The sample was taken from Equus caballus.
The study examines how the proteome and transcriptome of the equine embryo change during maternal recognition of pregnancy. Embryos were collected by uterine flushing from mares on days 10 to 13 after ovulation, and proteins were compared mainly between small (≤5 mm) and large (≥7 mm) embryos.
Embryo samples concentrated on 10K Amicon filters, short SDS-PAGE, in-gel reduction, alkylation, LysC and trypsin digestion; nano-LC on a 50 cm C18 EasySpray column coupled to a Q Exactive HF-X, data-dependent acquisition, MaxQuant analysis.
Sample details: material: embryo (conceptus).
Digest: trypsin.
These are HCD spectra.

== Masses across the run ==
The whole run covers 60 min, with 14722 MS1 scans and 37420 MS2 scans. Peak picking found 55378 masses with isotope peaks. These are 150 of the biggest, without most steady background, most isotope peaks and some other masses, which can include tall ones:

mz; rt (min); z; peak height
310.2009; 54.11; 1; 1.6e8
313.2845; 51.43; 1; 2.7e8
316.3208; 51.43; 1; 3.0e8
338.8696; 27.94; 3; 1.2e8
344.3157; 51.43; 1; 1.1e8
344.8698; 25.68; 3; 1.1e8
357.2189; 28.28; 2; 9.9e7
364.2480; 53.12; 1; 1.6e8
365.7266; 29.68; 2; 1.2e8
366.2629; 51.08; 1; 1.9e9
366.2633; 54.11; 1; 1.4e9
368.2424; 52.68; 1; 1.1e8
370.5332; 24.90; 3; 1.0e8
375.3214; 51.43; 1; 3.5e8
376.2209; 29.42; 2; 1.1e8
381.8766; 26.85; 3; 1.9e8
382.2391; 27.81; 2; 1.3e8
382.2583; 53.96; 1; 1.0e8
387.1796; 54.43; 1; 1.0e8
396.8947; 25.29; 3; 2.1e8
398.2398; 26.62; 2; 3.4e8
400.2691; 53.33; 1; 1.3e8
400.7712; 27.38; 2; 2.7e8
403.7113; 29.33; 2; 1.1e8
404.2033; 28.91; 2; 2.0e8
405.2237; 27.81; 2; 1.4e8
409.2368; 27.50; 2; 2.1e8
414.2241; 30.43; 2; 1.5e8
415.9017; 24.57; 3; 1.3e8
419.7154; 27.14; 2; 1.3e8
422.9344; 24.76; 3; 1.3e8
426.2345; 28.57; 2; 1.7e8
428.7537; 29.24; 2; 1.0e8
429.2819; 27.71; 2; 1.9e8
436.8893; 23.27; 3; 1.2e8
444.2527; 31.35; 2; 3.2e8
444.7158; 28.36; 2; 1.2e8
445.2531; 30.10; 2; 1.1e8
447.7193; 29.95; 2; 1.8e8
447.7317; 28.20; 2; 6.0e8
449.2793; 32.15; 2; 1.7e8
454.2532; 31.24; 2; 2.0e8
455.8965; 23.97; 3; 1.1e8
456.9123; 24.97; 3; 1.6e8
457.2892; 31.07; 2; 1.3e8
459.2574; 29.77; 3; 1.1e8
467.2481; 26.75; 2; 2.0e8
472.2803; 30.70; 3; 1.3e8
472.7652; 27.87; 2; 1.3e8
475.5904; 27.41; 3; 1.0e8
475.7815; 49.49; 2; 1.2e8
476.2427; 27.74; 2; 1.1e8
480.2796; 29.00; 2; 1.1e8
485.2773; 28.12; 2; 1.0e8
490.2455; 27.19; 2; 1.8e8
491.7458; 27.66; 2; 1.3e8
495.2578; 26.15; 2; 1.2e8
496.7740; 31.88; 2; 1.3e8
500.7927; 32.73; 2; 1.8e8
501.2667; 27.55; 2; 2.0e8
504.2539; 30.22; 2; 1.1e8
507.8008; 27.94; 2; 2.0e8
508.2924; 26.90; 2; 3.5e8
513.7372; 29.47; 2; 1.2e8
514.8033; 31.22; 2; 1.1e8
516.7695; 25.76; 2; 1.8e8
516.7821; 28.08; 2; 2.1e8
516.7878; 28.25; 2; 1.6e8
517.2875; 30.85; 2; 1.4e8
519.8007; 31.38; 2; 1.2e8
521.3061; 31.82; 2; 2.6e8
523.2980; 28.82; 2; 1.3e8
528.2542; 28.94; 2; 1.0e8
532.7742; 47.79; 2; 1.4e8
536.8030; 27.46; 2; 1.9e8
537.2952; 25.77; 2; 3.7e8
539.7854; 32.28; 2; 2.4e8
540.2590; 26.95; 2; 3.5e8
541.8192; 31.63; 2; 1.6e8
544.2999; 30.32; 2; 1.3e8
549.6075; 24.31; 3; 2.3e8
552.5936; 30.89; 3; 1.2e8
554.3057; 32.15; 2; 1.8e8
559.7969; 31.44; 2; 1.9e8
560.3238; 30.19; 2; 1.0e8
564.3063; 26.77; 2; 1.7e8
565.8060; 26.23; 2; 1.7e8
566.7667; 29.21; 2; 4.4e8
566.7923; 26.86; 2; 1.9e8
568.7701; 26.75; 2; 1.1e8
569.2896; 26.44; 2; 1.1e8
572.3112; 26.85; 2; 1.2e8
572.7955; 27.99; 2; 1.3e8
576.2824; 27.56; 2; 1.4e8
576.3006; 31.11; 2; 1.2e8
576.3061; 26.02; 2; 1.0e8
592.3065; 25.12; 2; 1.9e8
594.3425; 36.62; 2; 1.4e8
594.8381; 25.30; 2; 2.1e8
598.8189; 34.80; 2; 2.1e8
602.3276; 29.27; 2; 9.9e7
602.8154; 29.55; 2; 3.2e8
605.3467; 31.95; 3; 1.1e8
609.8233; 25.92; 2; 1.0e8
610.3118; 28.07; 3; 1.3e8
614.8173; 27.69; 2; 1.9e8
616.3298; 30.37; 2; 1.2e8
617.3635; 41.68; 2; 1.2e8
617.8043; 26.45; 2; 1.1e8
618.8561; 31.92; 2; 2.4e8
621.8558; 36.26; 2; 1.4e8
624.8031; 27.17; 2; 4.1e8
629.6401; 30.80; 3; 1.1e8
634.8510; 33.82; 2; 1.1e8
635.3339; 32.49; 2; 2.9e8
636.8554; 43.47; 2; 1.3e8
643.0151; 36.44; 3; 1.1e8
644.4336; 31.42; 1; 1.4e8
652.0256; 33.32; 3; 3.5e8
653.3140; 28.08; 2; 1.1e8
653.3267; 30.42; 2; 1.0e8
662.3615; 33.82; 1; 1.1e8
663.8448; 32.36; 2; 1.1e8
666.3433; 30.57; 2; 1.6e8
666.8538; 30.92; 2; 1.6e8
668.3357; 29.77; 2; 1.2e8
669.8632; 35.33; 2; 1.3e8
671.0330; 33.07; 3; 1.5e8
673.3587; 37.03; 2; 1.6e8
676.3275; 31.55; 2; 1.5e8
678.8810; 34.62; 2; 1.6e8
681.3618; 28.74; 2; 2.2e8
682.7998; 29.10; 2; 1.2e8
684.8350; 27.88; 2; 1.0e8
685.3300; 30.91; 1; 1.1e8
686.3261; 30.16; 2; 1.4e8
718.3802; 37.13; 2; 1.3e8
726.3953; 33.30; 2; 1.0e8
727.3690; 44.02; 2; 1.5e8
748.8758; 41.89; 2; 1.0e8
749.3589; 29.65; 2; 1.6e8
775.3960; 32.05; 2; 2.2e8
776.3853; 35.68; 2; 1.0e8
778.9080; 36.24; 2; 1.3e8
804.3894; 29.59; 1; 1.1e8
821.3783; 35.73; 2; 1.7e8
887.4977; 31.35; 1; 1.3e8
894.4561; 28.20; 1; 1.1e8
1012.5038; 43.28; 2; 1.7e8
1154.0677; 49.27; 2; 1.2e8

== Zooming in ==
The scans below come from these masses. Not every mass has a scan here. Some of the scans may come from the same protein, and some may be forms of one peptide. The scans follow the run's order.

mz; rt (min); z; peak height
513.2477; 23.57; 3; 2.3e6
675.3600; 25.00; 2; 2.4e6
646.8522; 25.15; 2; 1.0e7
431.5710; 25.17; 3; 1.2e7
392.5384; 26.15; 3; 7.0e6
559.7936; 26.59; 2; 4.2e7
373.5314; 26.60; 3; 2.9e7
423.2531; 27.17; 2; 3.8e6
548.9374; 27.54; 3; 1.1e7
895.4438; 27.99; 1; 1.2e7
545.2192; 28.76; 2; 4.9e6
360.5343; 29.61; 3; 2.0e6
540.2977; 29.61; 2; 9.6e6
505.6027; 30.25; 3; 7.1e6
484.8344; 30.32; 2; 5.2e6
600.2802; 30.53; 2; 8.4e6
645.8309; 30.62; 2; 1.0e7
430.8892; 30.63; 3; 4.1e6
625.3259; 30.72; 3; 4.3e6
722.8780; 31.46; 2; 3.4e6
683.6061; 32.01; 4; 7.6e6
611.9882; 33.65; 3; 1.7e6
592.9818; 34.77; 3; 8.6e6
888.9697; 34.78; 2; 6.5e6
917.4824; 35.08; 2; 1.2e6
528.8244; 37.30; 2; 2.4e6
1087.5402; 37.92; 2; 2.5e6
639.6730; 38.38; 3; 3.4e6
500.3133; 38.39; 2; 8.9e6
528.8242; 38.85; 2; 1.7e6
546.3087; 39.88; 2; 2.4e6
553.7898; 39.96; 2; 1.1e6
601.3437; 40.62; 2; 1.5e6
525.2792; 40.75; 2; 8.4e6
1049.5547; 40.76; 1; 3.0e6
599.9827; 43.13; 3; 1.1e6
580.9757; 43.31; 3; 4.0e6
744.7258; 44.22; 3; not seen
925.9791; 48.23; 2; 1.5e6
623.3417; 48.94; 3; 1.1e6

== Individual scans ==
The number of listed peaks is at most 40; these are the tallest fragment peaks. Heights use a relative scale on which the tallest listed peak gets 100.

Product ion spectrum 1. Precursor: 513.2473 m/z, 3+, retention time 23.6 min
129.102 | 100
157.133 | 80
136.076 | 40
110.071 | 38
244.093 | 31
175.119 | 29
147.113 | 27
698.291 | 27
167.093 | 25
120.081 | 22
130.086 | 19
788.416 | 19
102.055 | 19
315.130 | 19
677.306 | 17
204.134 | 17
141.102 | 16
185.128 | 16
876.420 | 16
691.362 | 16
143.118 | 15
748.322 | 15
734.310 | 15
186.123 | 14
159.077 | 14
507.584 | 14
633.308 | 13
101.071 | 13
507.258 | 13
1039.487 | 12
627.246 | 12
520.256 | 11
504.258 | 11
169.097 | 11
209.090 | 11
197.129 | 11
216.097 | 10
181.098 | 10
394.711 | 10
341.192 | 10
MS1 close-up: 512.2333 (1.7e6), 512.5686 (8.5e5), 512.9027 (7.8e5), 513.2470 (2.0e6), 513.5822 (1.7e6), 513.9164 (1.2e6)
Fragment assignments: 102.055 (immonium E); 110.071 (immonium H); 129.102 (y1-H2O); 130.086 (y1-NH3); 136.076 (immonium Y); 147.113 (y1); 157.133 (a2); 185.128 (b2); 315.130 (int NEA); 341.192 (y2); 504.258 (y3); 677.306 (y10 2+); 748.322 (y5); 876.420 (y6); 1039.487 (y7)
Assignment: AINEAYKEDYH[+57.0215]K
Certainty: moderate
Protein: Annexin (ANXA6, F6W787), if the peptide is right

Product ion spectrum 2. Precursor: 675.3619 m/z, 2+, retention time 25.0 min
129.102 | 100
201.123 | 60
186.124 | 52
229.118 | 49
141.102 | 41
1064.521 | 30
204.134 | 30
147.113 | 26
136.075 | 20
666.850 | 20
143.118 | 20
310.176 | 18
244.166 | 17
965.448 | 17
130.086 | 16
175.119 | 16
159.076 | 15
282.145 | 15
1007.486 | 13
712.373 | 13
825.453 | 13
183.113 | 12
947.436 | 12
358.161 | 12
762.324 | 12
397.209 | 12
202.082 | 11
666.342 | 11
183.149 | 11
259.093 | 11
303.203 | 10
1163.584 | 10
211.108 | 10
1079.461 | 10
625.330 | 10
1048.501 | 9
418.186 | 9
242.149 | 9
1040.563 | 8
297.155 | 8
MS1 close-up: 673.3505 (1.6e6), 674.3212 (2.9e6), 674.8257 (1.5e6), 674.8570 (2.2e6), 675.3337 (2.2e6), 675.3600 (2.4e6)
Fragment assignments: 129.102 (y1-H2O); 130.086 (y1-NH3); 136.075 (immonium Y); 147.113 (y1); 310.176 (y2); 397.209 (y3); 666.850 (precursor-NH3 2+); 712.373 (b5); 825.453 (b6)
Assignment: [+57.0215]-QRQEIIQSYK
Certainty: low
Other candidates: QRQE[+57.0215]IIQSYK (very low)
Protein: Annexin (ANXA6, F6W787), if the peptide is right

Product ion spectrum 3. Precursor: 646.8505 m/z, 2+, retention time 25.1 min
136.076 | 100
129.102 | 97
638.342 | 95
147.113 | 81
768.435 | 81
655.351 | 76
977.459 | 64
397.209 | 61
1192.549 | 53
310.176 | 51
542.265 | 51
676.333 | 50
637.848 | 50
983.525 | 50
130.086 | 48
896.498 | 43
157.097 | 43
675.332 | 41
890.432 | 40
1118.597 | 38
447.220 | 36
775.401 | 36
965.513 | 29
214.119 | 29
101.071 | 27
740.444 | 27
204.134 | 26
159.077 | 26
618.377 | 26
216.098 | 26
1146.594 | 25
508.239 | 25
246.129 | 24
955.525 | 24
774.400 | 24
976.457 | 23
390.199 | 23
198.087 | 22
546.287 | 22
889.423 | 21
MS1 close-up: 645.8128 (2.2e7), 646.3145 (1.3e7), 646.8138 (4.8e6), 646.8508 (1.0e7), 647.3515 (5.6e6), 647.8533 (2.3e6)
Fragment assignments: 101.071 (a1); 129.102 (y1-H2O); 130.086 (y1-NH3); 136.076 (immonium Y); 147.113 (y1); 198.087 (int QS-H2O); 216.098 (int QS); 310.176 (y2); 397.209 (y3); 508.239 (y4-NH3); 542.265 (b4); 637.848 (precursor-H2O 2+); 638.342 (y5); 655.351 (b5); 740.444 (a6); 768.435 (b6); 896.498 (b7); 955.525 (a8); 965.513 (b8-H2O); 983.525 (b8); 1118.597 (a9); 1146.594 (b9)
Assignment: QRQEIIQSYK
Certainty: very high
Protein: Annexin (ANXA6, F6W787)

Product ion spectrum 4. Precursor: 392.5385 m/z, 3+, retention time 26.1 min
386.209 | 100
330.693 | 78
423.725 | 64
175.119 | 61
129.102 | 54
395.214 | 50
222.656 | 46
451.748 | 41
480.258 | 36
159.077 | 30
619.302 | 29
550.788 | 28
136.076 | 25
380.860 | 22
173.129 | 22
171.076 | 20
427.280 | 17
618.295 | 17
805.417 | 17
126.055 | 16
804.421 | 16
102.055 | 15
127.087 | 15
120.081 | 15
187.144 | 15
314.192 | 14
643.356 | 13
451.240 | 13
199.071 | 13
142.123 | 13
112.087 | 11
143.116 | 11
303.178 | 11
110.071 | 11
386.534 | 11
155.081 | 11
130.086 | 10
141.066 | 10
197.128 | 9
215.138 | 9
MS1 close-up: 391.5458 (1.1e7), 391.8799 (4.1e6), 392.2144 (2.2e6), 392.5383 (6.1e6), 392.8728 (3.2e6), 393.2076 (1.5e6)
Fragment assignments: 102.055 (a1); 112.087 (immonium R-NH3); 175.119 (y1); 199.071 (b2-H2O); 222.656 (y3 2+); 314.192 (y2-NH3); 330.693 (y5 2+); 386.534 (precursor-H2O 3+); 423.725 (y6 2+); 427.280 (y3-NH3); 643.356 (y5-NH3)
Assignment: ESIE[+57.0215]SEIRR
Certainty: moderate
Protein: Transitional endoplasmic reticulum ATPase (VCP, A0A3Q2HWP9), if the peptide is right

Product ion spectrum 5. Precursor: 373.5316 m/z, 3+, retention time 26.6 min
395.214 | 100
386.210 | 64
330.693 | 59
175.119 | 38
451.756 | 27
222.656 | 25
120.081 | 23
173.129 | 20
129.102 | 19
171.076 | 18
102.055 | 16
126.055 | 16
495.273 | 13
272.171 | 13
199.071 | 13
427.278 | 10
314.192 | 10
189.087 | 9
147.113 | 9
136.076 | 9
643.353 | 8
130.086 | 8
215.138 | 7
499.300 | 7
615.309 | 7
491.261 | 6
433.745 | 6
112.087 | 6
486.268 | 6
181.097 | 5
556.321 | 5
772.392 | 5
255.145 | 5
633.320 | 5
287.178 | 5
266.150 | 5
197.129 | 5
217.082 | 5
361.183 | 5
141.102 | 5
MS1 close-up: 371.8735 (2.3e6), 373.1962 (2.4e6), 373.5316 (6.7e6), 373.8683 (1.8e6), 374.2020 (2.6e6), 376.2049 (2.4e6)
Fragment assignments: 102.055 (a1); 112.087 (immonium R-NH3); 175.119 (y1); 189.087 (a2); 199.071 (b2-H2O); 217.082 (b2); 222.656 (y3 2+); 287.178 (y4 2+); 314.192 (y2-NH3); 330.693 (y5 2+); 386.210 (y6-H2O 2+); 395.214 (y6 2+); 427.278 (y3-NH3); 451.756 (y7 2+); 486.268 (y8-H2O 2+); 495.273 (y8 2+); 556.321 (y4-NH3); 643.353 (y5-NH3); 772.392 (y6-NH3)
Assignment: ESIESEIRR
Certainty: very high
Protein: Transitional endoplasmic reticulum ATPase (VCP, A0A3Q2HWP9)

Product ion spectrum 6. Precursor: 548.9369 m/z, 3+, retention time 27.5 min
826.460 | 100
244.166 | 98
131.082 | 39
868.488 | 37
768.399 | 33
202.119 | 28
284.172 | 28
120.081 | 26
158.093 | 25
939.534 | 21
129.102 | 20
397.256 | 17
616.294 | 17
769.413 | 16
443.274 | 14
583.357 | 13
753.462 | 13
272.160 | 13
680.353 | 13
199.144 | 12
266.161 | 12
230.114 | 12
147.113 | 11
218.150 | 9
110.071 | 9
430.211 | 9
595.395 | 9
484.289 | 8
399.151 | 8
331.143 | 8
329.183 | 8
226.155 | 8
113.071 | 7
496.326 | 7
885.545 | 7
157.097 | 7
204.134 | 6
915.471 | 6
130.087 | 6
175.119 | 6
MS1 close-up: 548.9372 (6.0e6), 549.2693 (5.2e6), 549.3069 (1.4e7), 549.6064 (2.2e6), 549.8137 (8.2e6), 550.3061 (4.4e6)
Fragment assignments: 120.081 (immonium F); 129.102 (y1-H2O); 130.087 (y1-NH3); 131.082 (a2); 147.113 (y1); 218.150 (y2); 616.294 (y6); 768.399 (b8); 915.471 (b9)
Assignment: GTVRPAADFNPDADAK
Certainty: high
Protein: Annexin (ANXA6, F6W787)

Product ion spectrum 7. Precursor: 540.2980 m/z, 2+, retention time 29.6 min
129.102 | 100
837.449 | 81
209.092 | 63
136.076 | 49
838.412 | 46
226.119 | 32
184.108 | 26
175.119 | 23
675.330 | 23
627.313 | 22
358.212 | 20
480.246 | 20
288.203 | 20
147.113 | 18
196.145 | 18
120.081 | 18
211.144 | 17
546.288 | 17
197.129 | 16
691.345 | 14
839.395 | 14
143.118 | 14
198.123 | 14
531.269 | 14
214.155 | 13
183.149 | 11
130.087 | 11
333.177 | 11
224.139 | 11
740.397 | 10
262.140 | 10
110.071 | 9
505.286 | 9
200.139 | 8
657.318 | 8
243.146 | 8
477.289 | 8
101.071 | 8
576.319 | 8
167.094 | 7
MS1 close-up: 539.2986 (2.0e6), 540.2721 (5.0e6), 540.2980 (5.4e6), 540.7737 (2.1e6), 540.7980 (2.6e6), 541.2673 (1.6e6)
Fragment assignments: 120.081 (immonium F); 129.102 (y1-H2O); 130.087 (y1-NH3); 147.113 (y1); 226.119 (b2-NH3); 243.146 (b2); 262.140 (y2); 333.177 (y3); 358.212 (int PLF); 480.246 (y4); 576.319 (int PLFFA); 627.313 (y5); 691.345 (int PLFFAD); 740.397 (y6); 837.449 (y7)
Assignment: NKPLFFADK
Certainty: very high
Protein: Annexin (ANXA6, F6W787)

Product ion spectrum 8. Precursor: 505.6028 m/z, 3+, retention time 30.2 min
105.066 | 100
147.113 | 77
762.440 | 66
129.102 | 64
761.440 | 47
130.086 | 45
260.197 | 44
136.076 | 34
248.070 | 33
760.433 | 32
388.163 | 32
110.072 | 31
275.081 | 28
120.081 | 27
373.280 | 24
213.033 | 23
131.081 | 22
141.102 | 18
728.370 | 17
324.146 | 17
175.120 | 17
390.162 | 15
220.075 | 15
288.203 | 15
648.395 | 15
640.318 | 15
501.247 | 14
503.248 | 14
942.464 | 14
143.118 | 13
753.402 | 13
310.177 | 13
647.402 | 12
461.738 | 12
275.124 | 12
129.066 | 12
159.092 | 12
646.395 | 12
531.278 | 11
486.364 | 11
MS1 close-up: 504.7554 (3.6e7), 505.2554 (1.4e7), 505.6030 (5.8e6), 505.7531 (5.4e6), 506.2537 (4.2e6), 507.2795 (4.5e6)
Fragment assignments: 110.072 (immonium H); 129.102 (y1-H2O); 130.086 (y1-NH3); 136.076 (immonium Y); 147.113 (y1); 310.177 (y2)
Assignment: TNEQIHQLVAAYK
Certainty: low
Protein: Annexin (ANXA6, F6W787), if the peptide is right

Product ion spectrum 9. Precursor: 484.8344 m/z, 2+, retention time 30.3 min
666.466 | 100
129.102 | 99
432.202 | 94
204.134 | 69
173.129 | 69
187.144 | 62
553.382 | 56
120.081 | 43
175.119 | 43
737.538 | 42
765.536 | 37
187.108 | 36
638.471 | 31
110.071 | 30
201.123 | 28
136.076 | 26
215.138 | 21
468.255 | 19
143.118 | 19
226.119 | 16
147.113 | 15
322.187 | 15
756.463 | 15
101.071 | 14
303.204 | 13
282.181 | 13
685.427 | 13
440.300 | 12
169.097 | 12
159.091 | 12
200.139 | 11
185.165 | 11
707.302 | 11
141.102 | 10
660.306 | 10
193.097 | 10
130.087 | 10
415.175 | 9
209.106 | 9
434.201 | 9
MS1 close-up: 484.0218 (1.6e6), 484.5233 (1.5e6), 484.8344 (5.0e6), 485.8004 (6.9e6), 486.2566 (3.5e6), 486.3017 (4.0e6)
Fragment assignments: 129.102 (y1-H2O); 130.087 (y1-NH3); 143.118 (a1); 147.113 (y1); 187.108 (y2-NH3); 204.134 (y2); 303.204 (y3); 440.300 (b3); 553.382 (b4); 638.471 (a5); 666.466 (b5); 737.538 (a6); 765.536 (b6)
Assignment: [+57.0215]-LRLILVGK
Certainty: very low
Other candidates: [+57.0215]-LRIILVGK (very low); [+57.0215]-LRILLVGK (very low)
Protein: GTPase, IMAP family member 6 (GIMAP6, A0A3Q2HNS7), if the peptide is right

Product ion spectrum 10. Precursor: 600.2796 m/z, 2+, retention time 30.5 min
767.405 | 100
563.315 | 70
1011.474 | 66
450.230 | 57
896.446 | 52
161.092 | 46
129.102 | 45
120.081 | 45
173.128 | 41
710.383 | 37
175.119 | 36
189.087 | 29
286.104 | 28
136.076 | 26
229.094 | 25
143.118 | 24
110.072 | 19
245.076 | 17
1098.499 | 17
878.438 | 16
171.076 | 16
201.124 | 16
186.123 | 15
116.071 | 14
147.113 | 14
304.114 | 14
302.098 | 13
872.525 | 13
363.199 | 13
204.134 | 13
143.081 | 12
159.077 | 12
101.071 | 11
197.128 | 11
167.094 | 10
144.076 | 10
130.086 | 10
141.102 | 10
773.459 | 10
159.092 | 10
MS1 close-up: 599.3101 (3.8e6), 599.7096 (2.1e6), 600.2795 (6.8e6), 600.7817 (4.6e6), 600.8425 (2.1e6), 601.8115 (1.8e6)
Fragment assignments: 120.081 (immonium F); 161.092 (a2); 171.076 (b2-H2O); 173.128 (int LS-CO); 175.119 (y1); 189.087 (b2); 201.124 (int LS); 245.076 (int DE); 286.104 (b3-H2O); 302.098 (int DEG); 304.114 (b3); 363.199 (y3); 450.230 (y4); 563.315 (y5); 710.383 (y6); 767.405 (y7); 878.438 (y8-H2O); 896.446 (y8); 1011.474 (y9); 1098.499 (y10)
Assignment: TSDEGFLSTSR
Certainty: very high
Protein: Bifunctional epoxide hydrolase 2 (EPHX2, F7C407)

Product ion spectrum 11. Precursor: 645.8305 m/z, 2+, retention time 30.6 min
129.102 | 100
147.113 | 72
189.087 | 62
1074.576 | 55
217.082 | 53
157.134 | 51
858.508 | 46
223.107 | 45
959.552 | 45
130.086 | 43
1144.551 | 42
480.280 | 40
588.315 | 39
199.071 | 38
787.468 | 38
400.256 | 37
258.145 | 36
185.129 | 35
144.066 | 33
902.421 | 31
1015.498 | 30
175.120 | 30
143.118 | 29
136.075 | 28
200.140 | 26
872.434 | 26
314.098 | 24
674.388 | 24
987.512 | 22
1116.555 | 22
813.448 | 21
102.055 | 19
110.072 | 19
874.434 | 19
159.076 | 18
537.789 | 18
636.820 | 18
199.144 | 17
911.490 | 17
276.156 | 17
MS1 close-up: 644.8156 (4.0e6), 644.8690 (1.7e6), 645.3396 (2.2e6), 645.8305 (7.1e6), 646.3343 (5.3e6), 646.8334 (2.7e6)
Fragment assignments: 102.055 (immonium E); 129.102 (y1-H2O); 130.086 (y1-NH3); 147.113 (y1); 157.134 (int AL-CO); 185.129 (int AL); 189.087 (a2); 199.071 (b2-H2O); 217.082 (b2); 258.145 (y2-H2O); 276.156 (y2); 314.098 (b3-H2O); 480.280 (y8 2+); 537.789 (y9 2+); 588.315 (y10 2+); 636.820 (precursor-H2O 2+); 674.388 (y5); 787.468 (y6); 858.508 (y7); 902.421 (b8); 959.552 (y8); 987.512 (a9); 1015.498 (b9); 1074.576 (y9); 1116.555 (a10); 1144.551 (b10)
Assignment: DTDTALRELEK
Certainty: very high
Protein: Bifunctional epoxide hydrolase 2 (EPHX2, F7C407)

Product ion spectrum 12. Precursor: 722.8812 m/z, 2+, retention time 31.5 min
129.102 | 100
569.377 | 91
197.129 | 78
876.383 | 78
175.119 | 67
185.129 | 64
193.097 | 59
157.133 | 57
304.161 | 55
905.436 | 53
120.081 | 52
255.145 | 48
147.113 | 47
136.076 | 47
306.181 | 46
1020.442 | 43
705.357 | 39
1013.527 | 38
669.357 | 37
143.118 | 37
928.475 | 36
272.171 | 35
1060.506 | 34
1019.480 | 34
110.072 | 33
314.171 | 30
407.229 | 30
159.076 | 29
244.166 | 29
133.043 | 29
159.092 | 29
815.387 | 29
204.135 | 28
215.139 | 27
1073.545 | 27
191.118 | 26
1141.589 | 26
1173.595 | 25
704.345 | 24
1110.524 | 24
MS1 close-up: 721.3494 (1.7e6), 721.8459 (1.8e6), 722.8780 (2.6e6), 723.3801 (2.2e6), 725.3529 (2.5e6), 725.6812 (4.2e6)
Fragment assignments: 120.081 (immonium F); 175.119 (y1); 191.118 (a2); 255.145 (y2-NH3); 272.171 (y2); 407.229 (y7 2+); 569.377 (y5); 876.383 (b8); 1013.527 (y9); 1060.506 (b10); 1173.595 (b11)
Assignment: AFGRAEEDLALPR
Certainty: very high
Protein: Bifunctional epoxide hydrolase 2 (EPHX2, F7C407)

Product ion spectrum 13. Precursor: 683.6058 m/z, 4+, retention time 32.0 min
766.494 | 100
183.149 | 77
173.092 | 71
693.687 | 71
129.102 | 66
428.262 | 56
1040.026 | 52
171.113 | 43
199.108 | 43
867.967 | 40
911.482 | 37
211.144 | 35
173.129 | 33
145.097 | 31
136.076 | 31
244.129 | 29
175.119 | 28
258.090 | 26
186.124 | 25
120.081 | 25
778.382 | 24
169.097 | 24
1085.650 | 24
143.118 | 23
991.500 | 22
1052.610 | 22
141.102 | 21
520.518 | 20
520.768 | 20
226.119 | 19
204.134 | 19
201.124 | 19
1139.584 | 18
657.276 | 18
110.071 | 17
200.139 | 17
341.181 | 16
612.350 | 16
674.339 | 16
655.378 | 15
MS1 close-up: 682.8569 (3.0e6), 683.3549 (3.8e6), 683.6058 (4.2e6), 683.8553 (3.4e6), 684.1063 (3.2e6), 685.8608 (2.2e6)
Fragment assignments: 110.071 (immonium H); 136.076 (immonium Y); 141.102 (int AP-CO); 145.097 (a2); 169.097 (int AP); 171.113 (int PT-CO); 173.092 (b2); 175.119 (y1); 183.149 (int PL-CO); 186.124 (y5 3+); 199.108 (int PT); 211.144 (int PL); 226.119 (b3-H2O); 244.129 (b3); 258.090 (int PC[+57.0215]); 341.181 (b4); 428.262 (y4); 655.378 (y12 2+); 693.687 (y19 3+); 766.494 (y7); 867.967 (y16 2+); 911.482 (y17 2+); 991.500 (y18 2+); 1040.026 (y19 2+); 1085.650 (y10)
Assignment: TAAPLPTPC[+57.0215]SPNDVSHGYVPIKPGVR picked at isotope +1
Certainty: very high
Protein: Bifunctional epoxide hydrolase 2 (EPHX2, F7C407)

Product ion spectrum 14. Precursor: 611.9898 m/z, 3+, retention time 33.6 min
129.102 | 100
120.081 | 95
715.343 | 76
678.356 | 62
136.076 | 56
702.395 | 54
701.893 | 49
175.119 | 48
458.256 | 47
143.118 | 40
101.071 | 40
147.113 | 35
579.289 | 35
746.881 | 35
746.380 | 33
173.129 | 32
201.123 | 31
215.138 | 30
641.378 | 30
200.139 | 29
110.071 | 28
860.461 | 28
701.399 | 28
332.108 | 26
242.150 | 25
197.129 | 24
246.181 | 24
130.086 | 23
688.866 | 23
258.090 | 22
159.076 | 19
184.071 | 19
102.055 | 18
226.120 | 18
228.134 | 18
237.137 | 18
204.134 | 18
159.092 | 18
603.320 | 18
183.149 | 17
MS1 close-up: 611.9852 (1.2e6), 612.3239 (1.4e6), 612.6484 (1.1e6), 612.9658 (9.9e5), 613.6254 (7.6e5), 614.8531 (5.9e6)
Fragment assignments: 101.071 (immonium Q); 110.071 (immonium H); 129.102 (a1); 130.086 (y1-NH3); 147.113 (y1); 246.181 (y2); 458.256 (y4); 579.289 (b5); 678.356 (b6); 715.343 (y6); 860.461 (b8-H2O)
Assignment: [+57.0215]-VHLGDVISIQPC[+57.0215]PDVK
Certainty: very low
Other candidates: VHLGD[+57.0215]VISIQPC[+57.0215]PDVK (very low)
Protein: Transitional endoplasmic reticulum ATPase (VCP, A0A3Q2HWP9), if the peptide is right

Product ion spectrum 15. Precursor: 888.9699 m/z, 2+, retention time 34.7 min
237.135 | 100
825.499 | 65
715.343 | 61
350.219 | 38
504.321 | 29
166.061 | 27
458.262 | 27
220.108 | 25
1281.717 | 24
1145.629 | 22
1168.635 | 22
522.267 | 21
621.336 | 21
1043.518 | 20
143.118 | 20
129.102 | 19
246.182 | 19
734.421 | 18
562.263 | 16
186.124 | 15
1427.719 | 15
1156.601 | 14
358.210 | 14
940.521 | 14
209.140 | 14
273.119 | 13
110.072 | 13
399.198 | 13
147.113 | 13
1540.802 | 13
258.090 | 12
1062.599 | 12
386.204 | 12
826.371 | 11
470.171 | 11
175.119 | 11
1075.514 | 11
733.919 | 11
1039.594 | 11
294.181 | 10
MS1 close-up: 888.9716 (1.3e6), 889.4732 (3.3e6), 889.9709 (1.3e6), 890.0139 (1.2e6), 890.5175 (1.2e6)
Fragment assignments: 110.072 (immonium H); 129.102 (y1-H2O); 147.113 (y1); 209.140 (a2); 237.135 (b2); 246.182 (y2); 258.090 (int PC[+57.0215]); 350.219 (b3); 458.262 (y4); 470.171 (int PC[+57.0215]PD); 522.267 (b5); 621.336 (b6); 715.343 (y6); 734.421 (b7); 826.371 (y7-NH3); 1043.518 (y9); 1062.599 (b10); 1156.601 (y10); 1427.719 (y13); 1540.802 (y14)
Assignment: VHLGDVISIQPC[+57.0215]PDVK
Certainty: very high
Protein: Transitional endoplasmic reticulum ATPase (VCP, A0A3Q2HWP9)

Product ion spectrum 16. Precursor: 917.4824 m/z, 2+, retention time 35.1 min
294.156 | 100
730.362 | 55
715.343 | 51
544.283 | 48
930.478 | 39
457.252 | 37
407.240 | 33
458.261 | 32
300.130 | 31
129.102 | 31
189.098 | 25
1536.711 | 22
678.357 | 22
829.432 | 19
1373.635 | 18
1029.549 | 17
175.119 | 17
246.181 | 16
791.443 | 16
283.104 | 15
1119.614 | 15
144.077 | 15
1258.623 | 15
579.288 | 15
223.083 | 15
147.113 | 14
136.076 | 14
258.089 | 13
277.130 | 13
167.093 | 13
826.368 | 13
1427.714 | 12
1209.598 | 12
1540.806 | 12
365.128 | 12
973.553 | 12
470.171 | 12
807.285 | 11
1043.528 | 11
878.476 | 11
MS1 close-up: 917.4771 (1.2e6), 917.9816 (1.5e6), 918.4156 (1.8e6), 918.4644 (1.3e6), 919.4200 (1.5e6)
Relative to scan 15, the neutral mass is about 57.02 Da heavier. Shared peaks include scan 15's y1, y2, y4, y6, y9, y13 and y14. Moved by the same mass: that scan's b2 to 294.156, b3 to 407.240, b5 to 579.288, b6 to 678.357, b7 to 791.443.
Fragment assignments: 129.102 (y1-H2O); 147.113 (y1); 246.181 (y2); 258.089 (int PC[+57.0215]); 294.156 (b2); 407.240 (b3); 458.261 (y4); 470.171 (int PC[+57.0215]PD); 579.288 (b5); 678.357 (b6); 715.343 (y6); 791.443 (b7); 878.476 (b8); 973.553 (b9-H2O); 1043.528 (y9); 1119.614 (b10); 1427.714 (y13); 1540.806 (y14)
Assignment: VH[+57.0215]LGDVISIQPC[+57.0215]PDVK
Certainty: moderate
Other candidates: [+57.0215]-VHLGDVISIQPC[+57.0215]PDVK (very low)
Protein: Transitional endoplasmic reticulum ATPase (VCP, A0A3Q2HWP9), if the peptide is right

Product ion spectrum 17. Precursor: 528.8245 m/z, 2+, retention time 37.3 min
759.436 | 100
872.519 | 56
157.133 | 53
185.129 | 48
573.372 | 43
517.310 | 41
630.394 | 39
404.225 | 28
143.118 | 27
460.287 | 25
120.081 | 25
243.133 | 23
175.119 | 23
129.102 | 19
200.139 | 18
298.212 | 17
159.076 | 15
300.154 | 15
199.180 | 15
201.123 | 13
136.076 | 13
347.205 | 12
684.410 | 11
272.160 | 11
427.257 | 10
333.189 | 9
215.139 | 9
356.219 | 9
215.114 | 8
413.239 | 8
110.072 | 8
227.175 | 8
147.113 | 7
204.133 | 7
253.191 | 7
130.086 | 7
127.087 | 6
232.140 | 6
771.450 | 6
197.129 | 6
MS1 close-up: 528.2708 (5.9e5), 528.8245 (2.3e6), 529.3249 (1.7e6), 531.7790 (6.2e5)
Fragment assignments: no assignments
Assignment: unassigned

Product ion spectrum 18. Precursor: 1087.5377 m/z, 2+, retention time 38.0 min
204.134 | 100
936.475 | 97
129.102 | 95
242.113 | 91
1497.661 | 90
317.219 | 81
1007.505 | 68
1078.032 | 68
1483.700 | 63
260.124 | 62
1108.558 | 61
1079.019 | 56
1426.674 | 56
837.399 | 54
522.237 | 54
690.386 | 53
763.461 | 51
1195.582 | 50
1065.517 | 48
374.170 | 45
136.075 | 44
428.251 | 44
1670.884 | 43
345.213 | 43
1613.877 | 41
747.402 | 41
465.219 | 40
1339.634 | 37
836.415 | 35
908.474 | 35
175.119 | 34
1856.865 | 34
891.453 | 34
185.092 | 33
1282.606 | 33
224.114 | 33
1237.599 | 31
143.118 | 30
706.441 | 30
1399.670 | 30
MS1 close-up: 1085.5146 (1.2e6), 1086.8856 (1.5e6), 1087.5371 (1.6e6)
Fragment assignments: 175.119 (y1); 747.402 (b14 2+); 1007.505 (b9); 1065.517 (y10); 1078.032 (precursor-H2O 2+); 1108.558 (b10); 1195.582 (b11)
Assignment: KEFSPFGTITSAKVMMEGGR picked at isotope +1
Certainty: low
Protein: Polyadenylate-binding protein (PABPC1, A0A3Q2I1M9), if the peptide is right

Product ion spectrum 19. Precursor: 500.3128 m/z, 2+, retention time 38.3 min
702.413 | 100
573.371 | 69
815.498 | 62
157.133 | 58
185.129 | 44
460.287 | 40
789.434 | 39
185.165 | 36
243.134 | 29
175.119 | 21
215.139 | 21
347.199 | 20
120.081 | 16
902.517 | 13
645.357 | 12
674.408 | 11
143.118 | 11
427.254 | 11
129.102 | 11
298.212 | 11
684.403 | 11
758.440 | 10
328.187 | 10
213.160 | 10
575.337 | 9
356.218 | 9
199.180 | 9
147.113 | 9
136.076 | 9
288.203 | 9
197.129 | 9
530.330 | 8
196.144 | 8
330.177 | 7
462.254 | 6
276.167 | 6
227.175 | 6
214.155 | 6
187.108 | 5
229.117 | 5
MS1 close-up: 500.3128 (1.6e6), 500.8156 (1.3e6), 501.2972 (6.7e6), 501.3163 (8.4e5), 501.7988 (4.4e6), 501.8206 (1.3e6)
Fragment assignments: 157.133 (a2); 175.119 (y1); 185.129 (b2); 199.180 (int LI-CO); 215.139 (int IE-CO); 227.175 (int LI); 243.134 (int IE); 276.167 (y2); 298.212 (b3); 330.177 (y3-NH3); 356.218 (int LIE); 427.254 (b4); 460.287 (y4); 573.371 (y5); 684.403 (y6-H2O); 702.413 (y6); 815.498 (y7)
Assignment: ALIEILATR
Certainty: very high
Protein: Annexin (ANXA6, F6W787)
Another precursor seems to contribute: VLDVLDSIK (2+, m/z 501.30): 147.113 (y1); 213.160 (b2); 328.187 (b3); 462.254 (y4); 575.337 (y5); 674.408 (y6); 789.434 (y7); 902.517 (y8)

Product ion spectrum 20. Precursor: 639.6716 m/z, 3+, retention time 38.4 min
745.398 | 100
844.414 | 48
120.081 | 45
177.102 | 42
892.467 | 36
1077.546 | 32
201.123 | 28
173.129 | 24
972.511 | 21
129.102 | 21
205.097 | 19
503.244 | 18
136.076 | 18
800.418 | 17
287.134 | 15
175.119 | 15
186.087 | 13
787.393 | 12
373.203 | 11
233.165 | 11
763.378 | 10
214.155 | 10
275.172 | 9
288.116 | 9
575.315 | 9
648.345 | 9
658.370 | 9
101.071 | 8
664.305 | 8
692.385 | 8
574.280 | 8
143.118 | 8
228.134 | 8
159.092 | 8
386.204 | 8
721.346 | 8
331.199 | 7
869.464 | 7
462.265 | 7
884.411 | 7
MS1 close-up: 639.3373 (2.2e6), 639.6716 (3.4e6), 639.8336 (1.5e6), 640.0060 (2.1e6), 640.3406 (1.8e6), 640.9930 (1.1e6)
Fragment assignments: 120.081 (immonium F); 175.119 (y1); 177.102 (a2); 205.097 (b2); 288.116 (int SEA); 575.315 (y5); 648.345 (y12-NH3 2+); 692.385 (y13 2+); 787.393 (y7); 800.418 (y15 2+); 844.414 (y8); 972.511 (y9)
Assignment: GFLSEALNLKGPDESIAR
Certainty: high
Protein: Bifunctional epoxide hydrolase 2 (EPHX2, F7C407)
Another precursor seems to contribute: VTGQFPWSSLR (2+, m/z 639.34): 201.123 (b2); 386.204 (b4); 462.265 (y4); 745.398 (y6); 892.467 (y7); 1077.546 (y9)

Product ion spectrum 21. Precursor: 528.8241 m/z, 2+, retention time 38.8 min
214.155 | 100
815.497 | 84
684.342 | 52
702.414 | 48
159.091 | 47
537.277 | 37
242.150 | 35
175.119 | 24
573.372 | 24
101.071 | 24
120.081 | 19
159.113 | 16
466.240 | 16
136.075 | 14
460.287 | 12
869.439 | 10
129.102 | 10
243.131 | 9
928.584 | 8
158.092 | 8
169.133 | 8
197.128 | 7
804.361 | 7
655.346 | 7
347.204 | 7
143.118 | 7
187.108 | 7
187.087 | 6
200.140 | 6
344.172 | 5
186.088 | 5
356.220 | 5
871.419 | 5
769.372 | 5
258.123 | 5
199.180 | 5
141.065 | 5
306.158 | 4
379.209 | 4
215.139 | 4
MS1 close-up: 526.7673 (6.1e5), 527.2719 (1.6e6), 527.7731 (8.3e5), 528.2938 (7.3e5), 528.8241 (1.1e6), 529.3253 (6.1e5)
Relative to scan 19, this peptide measures about 57.02 Da heavier. The peaks in common include scan 19's y1, y4, y5, y6 and y7. Shifted by that mass: scan 19's b2 to 242.150.
Fragment assignments: 101.071 (a1); 158.092 (y1-NH3); 175.119 (y1); 214.155 (a2); 242.150 (b2); 347.204 (y3); 356.220 (int LIE); 460.287 (y4); 573.372 (y5); 702.414 (y6); 815.497 (y7); 928.584 (y8)
Assignment: [+57.0215]-ALIEILATR
Certainty: high
Protein: Annexin (ANXA6, F6W787)

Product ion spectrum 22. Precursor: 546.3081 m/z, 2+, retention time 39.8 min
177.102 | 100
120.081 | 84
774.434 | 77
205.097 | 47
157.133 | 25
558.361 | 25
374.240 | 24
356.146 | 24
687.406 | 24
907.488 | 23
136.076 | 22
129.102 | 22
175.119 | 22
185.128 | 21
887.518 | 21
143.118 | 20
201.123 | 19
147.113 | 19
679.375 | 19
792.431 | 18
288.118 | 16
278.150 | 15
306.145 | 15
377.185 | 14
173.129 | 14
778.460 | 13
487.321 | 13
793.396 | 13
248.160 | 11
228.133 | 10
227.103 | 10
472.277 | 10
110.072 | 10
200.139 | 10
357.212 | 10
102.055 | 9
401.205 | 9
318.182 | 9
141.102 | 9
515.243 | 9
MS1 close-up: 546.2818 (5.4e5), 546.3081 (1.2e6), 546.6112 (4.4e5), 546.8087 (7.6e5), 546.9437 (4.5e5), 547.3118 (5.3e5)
Fragment assignments: 102.055 (immonium E); 120.081 (immonium F); 129.102 (y1-H2O); 147.113 (y1); 157.133 (int AL-CO); 173.129 (int LS-CO); 177.102 (a2); 185.128 (int AL); 200.139 (int LN-CO); 201.123 (int LS); 205.097 (b2); 228.133 (int LN); 288.118 (int SEA); 318.182 (b3); 357.212 (y3-NH3); 374.240 (y3); 401.205 (int LSEA); 487.321 (y4); 558.361 (y5); 687.406 (y6); 774.434 (y7); 887.518 (y8)
Assignment: GFLSEALNLK
Certainty: very high
Protein: Bifunctional epoxide hydrolase 2 (EPHX2, F7C407)

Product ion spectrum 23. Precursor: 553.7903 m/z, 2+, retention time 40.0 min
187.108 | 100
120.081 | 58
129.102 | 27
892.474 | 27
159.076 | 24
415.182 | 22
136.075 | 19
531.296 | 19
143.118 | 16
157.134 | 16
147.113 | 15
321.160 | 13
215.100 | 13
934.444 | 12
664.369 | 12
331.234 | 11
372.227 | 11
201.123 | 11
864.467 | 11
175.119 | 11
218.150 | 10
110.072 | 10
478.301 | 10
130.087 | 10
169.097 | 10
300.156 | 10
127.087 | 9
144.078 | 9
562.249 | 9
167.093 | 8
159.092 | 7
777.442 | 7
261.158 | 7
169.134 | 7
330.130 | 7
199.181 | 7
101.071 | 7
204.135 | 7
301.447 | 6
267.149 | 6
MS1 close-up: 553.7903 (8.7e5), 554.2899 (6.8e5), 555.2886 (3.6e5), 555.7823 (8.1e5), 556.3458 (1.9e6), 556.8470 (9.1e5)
Fragment assignments: 120.081 (immonium F); 129.102 (y1-H2O); 130.087 (y1-NH3); 147.113 (y1); 187.108 (a2); 201.123 (y2-NH3); 215.100 (b2); 218.150 (y2); 261.158 (int FL); 300.156 (int LE[+57.0215]); 330.130 (b3); 331.234 (y3); 415.182 (int DLE[+57.0215]); 478.301 (y4); 562.249 (int DLE[+57.0215]F); 664.369 (y5); 777.442 (y6); 892.474 (y7)
Assignment: DVDLE[+57.0215]FLAK
Certainty: high
Protein: Transitional endoplasmic reticulum ATPase (VCP, A0A3Q2HWP9)

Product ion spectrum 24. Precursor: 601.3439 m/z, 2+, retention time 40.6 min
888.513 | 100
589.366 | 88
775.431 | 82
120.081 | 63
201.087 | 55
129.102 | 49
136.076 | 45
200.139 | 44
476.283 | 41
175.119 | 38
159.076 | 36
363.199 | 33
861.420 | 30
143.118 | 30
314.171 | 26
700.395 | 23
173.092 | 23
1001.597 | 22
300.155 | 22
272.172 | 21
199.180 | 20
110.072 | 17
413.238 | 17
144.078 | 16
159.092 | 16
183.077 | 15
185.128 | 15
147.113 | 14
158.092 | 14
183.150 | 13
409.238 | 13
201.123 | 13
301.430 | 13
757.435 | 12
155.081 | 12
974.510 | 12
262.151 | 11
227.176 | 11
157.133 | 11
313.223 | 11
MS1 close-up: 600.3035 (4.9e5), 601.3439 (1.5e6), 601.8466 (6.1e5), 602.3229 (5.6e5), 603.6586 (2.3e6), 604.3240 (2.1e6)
Fragment assignments: 157.133 (int AI-CO); 158.092 (y1-NH3); 173.092 (a2); 175.119 (y1); 183.077 (b2-H2O); 185.128 (int AI); 199.180 (int IL-CO); 201.087 (b2); 227.176 (int IL); 262.151 (y2); 300.155 (int LE[+57.0215]); 314.171 (b3); 363.199 (y3); 413.238 (int ILE[+57.0215]); 476.283 (y4); 589.366 (y5); 775.431 (y6); 888.513 (y7); 1001.597 (y8)
Assignment: EAILE[+57.0215]LITSR
Certainty: high
Protein: Annexin (ANXA6, F6W787)

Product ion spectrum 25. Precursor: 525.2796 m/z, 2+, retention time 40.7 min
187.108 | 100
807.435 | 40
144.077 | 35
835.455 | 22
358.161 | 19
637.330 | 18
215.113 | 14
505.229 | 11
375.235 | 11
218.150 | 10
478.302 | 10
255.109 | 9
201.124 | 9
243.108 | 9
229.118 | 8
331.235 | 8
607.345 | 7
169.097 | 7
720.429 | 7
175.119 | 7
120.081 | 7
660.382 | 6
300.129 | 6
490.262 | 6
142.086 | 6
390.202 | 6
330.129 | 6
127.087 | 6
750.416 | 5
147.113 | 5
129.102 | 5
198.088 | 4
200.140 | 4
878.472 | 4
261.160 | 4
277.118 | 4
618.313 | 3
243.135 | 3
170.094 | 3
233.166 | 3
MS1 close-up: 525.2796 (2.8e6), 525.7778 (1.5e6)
Compared with scan 23, this peptide measures about 57.02 Da lighter. Shared peaks include that scan's b3, y1, y2, y3 and y4. Moved by the same mass: that scan's y5 to 607.345, y6 to 720.429, y7 to 835.455.
Fragment assignments: 120.081 (immonium F); 129.102 (y1-H2O); 147.113 (y1); 187.108 (a2); 200.140 (y2-H2O); 201.124 (y2-NH3); 218.150 (y2); 229.118 (int DL); 233.166 (int FL-CO); 243.135 (int LE); 261.160 (int FL); 277.118 (int EF); 330.129 (b3); 331.235 (y3); 358.161 (int DLE); 390.202 (int LEF); 478.302 (y4); 505.229 (int DLEF); 607.345 (y5); 720.429 (y6); 835.455 (y7)
Assignment: DVDLEFLAK
Certainty: very high
Protein: Transitional endoplasmic reticulum ATPase (VCP, A0A3Q2HWP9)

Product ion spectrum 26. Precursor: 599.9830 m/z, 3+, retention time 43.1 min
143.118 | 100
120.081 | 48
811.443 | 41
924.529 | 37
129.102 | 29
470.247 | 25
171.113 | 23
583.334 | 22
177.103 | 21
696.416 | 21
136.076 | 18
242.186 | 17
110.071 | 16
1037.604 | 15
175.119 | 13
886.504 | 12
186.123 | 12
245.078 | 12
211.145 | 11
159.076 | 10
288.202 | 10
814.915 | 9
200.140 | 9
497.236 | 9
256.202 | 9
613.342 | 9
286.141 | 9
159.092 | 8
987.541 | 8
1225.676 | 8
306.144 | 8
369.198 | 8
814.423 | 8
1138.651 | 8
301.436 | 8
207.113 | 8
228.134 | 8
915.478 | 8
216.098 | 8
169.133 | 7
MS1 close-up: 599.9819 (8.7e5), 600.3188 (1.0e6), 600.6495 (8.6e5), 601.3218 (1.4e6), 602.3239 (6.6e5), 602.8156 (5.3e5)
Fragment assignments: 110.071 (immonium H); 143.118 (a2); 159.076 (int GT); 171.113 (b2); 175.119 (y1); 200.140 (a3); 228.134 (b3); 245.078 (int DE); 369.198 (y2); 470.247 (y3); 583.334 (y4); 613.342 (y10 2+); 696.416 (y5); 811.443 (y6); 814.423 (y14 2+); 924.529 (y7); 1037.604 (y8); 1138.651 (y9); 1225.676 (y10)
Assignment: GLGTDESTIIDIITH[+57.0215]R
Certainty: high
Protein: Annexin (ANXA6, F6W787)

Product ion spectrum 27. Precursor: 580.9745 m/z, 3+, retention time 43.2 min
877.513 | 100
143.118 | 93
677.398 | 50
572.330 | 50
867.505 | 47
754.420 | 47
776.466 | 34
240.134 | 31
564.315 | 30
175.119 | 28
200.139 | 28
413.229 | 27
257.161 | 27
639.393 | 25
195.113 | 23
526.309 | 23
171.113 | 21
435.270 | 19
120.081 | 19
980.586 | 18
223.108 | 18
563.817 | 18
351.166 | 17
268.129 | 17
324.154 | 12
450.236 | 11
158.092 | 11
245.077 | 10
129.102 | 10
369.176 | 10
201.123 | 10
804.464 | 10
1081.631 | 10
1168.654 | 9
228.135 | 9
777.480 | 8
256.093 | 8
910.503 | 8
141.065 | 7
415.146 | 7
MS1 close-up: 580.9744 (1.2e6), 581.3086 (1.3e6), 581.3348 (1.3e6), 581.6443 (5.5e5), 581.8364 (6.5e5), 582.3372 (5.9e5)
Compared with scan 26, the neutral mass is about 57.03 Da lighter. The peaks in common include that scan's b2, b3 and y1. Shifted by that mass: that scan's y3 to 413.229, y4 to 526.309, y5 to 639.393, y6 to 754.420, y7 to 867.505.
Fragment assignments: 143.118 (a2); 158.092 (y1-NH3); 171.113 (b2); 175.119 (y1); 200.139 (a3); 228.135 (b3); 245.077 (int DE); 413.229 (y3); 526.309 (y4); 639.393 (y5); 754.420 (y6); 867.505 (y7); 980.586 (y8); 1081.631 (y9)
Assignment: GLGTDESTIIDIITHR
Certainty: very high
Protein: Annexin (ANXA6, F6W787)

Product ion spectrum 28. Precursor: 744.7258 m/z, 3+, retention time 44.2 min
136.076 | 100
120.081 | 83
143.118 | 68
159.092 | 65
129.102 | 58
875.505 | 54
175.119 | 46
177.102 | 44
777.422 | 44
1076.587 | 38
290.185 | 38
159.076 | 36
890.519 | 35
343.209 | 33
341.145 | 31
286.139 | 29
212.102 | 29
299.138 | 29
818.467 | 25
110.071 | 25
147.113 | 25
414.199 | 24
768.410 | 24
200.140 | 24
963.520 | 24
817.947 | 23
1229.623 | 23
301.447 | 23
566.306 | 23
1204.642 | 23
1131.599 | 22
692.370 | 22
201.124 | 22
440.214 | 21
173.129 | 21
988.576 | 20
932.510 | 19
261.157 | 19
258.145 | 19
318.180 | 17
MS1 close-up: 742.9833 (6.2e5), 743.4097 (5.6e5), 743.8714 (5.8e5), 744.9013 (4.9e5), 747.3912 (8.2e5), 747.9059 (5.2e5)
Fragment assignments: 120.081 (immonium F); 136.076 (immonium Y); 159.076 (b2); 175.119 (y1); 286.139 (int DIG); 341.145 (int PNE); 343.209 (y3); 440.214 (int PNEV); 768.410 (y13 2+); 817.947 (y14 2+); 875.505 (y8); 988.576 (y9)
Assignment: ASPNEVVFLD[+57.0215]DIGAYLKPAR
Certainty: very low
Other candidates: ASPNEVVFLDD[+57.0215]IGAYLKPAR (very low)
Protein: Bifunctional epoxide hydrolase 2 (EPHX2, F7C407), if the peptide is right

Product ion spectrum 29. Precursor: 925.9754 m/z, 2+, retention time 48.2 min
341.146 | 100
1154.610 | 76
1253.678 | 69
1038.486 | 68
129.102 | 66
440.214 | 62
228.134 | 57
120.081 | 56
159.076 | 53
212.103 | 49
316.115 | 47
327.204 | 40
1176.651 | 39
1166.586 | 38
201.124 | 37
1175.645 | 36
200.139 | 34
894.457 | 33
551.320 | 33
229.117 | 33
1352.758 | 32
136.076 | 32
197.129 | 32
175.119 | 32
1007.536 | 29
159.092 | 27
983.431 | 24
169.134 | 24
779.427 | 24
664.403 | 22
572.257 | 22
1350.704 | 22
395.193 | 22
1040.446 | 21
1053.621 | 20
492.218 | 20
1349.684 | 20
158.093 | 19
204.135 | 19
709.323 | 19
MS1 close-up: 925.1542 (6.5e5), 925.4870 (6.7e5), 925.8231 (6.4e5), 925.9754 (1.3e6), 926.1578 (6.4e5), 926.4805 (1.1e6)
Fragment assignments: 120.081 (immonium F); 129.102 (y1-H2O); 136.076 (immonium Y); 159.076 (b2); 228.134 (a3); 341.146 (int PNE); 440.214 (int PNEV); 551.320 (y5); 664.403 (y6); 779.427 (y7); 894.457 (y8); 1007.536 (y9); 1154.610 (y10); 1253.678 (y11); 1352.758 (y12)
Assignment: ASPNEVVFLDDIGAYLK
Certainty: very high
Protein: Bifunctional epoxide hydrolase 2 (EPHX2, F7C407)

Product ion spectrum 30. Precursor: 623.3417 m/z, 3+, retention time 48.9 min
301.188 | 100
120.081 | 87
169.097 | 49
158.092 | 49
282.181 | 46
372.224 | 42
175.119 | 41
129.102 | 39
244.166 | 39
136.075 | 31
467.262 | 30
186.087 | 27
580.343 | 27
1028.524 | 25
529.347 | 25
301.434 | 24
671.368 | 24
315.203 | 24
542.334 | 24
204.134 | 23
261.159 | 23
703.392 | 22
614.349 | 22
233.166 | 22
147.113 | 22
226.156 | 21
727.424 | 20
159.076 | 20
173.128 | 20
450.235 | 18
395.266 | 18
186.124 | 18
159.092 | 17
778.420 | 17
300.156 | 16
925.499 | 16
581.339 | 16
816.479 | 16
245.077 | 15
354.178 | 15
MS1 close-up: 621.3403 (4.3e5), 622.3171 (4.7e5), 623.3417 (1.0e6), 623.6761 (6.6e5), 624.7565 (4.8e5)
Fragment assignments: 120.081 (immonium F); 129.102 (y1-H2O); 147.113 (y1); 158.092 (a2); 186.087 (b2); 226.156 (y2-H2O); 244.166 (y2); 282.181 (int PAI); 300.156 (int LDA); 315.203 (y3); 354.178 (b4); 395.266 (int PAII); 450.235 (b5-NH3); 467.262 (b5); 542.334 (int PAIIF); 580.343 (b6); 614.349 (y6); 727.424 (b7); 1028.524 (y9)
Assignment: NAPAIIFID[+57.0215]ELDAIAPK
Certainty: very low
Other candidates: NAPAIIFIDE[+57.0215]LDAIAPK (very low); NAPAIIFIDELD[+57.0215]AIAPK (very low)
Protein: Transitional endoplasmic reticulum ATPase (VCP, A0A3Q2HWP9), if the peptide is right

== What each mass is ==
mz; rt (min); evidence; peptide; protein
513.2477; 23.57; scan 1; AINEAYKEDYH[+57.0215]K (uncertain); ANXA6, if the peptide is right
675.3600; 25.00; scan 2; [+57.0215]-QRQEIIQSYK (only a guess); ANXA6, if the peptide is right
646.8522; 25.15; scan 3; QRQEIIQSYK; ANXA6
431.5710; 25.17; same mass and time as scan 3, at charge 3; QRQEIIQSYK; ANXA6
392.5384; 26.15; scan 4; ESIE[+57.0215]SEIRR (uncertain); VCP, if the peptide is right
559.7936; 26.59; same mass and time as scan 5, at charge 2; ESIESEIRR; VCP
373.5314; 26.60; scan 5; ESIESEIRR; VCP
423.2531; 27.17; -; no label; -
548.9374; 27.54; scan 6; GTVRPAADFNPDADAK; ANXA6
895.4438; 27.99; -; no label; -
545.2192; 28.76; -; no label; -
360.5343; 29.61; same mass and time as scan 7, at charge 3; NKPLFFADK; ANXA6
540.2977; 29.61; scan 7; NKPLFFADK; ANXA6
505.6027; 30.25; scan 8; TNEQIHQLVAAYK (uncertain); ANXA6, if the peptide is right
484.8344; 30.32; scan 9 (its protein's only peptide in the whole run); [+57.0215]-LRLILVGK (only a guess); GIMAP6, if the peptide is right (rests on one peptide)
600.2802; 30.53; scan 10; TSDEGFLSTSR; EPHX2
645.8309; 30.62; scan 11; DTDTALRELEK; EPHX2
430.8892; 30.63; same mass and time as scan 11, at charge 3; DTDTALRELEK; EPHX2
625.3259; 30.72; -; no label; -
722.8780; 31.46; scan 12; AFGRAEEDLALPR; EPHX2
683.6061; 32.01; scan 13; TAAPLPTPC[+57.0215]SPNDVSHGYVPIKPGVR picked at isotope +1; EPHX2
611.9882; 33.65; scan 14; [+57.0215]-VHLGDVISIQPC[+57.0215]PDVK (only a guess); VCP, if the peptide is right
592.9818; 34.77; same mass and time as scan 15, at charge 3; VHLGDVISIQPC[+57.0215]PDVK; VCP
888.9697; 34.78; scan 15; VHLGDVISIQPC[+57.0215]PDVK; VCP
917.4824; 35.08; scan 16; VH[+57.0215]LGDVISIQPC[+57.0215]PDVK (uncertain); VCP, if the peptide is right
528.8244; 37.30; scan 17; no label; -
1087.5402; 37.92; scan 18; KEFSPFGTITSAKVMMEGGR picked at isotope +1 (uncertain); PABPC1, if the peptide is right
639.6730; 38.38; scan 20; GFLSEALNLKGPDESIAR; EPHX2
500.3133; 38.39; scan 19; ALIEILATR; ANXA6
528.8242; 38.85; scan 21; [+57.0215]-ALIEILATR; ANXA6
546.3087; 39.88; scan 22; GFLSEALNLK; EPHX2
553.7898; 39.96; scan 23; DVDLE[+57.0215]FLAK; VCP
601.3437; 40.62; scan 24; EAILE[+57.0215]LITSR; ANXA6
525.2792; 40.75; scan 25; DVDLEFLAK; VCP
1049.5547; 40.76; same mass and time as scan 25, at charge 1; DVDLEFLAK; VCP
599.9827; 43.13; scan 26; GLGTDESTIIDIITH[+57.0215]R; ANXA6
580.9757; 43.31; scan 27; GLGTDESTIIDIITHR; ANXA6
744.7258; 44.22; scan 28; ASPNEVVFLD[+57.0215]DIGAYLKPAR (only a guess); EPHX2, if the peptide is right
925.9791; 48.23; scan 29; ASPNEVVFLDDIGAYLK; EPHX2
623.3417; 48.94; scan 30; NAPAIIFID[+57.0215]ELDAIAPK (only a guess); VCP, if the peptide is right

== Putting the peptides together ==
- Scans 3, 6, 7, 19, 21, 24, 26 and 27: 6 peptides of Annexin (ANXA6, F6W787). These scans cover residues 41-50, 54-63, 355-370, 378-393, 457-465 and 593-601 of its 667 residues. Scans 1, 2 and 8 may belong here too.
- Scans 5, 15, 23 and 25: 3 peptides of Transitional endoplasmic reticulum ATPase (VCP, A0A3Q2HWP9). These scans cover residues 94-109, 669-677 and 701-709 of its 804 residues. Scans 4, 14, 16 and 30 may belong here too.
- Scans 10, 11, 12, 13, 20, 22 and 29: 7 peptides of Bifunctional epoxide hydrolase 2 (EPHX2, F7C407). These scans cover residues 22-52, 175-191, 205-215, 224-249 and 411-421 of its 555 residues. Scan 28 may belong here too.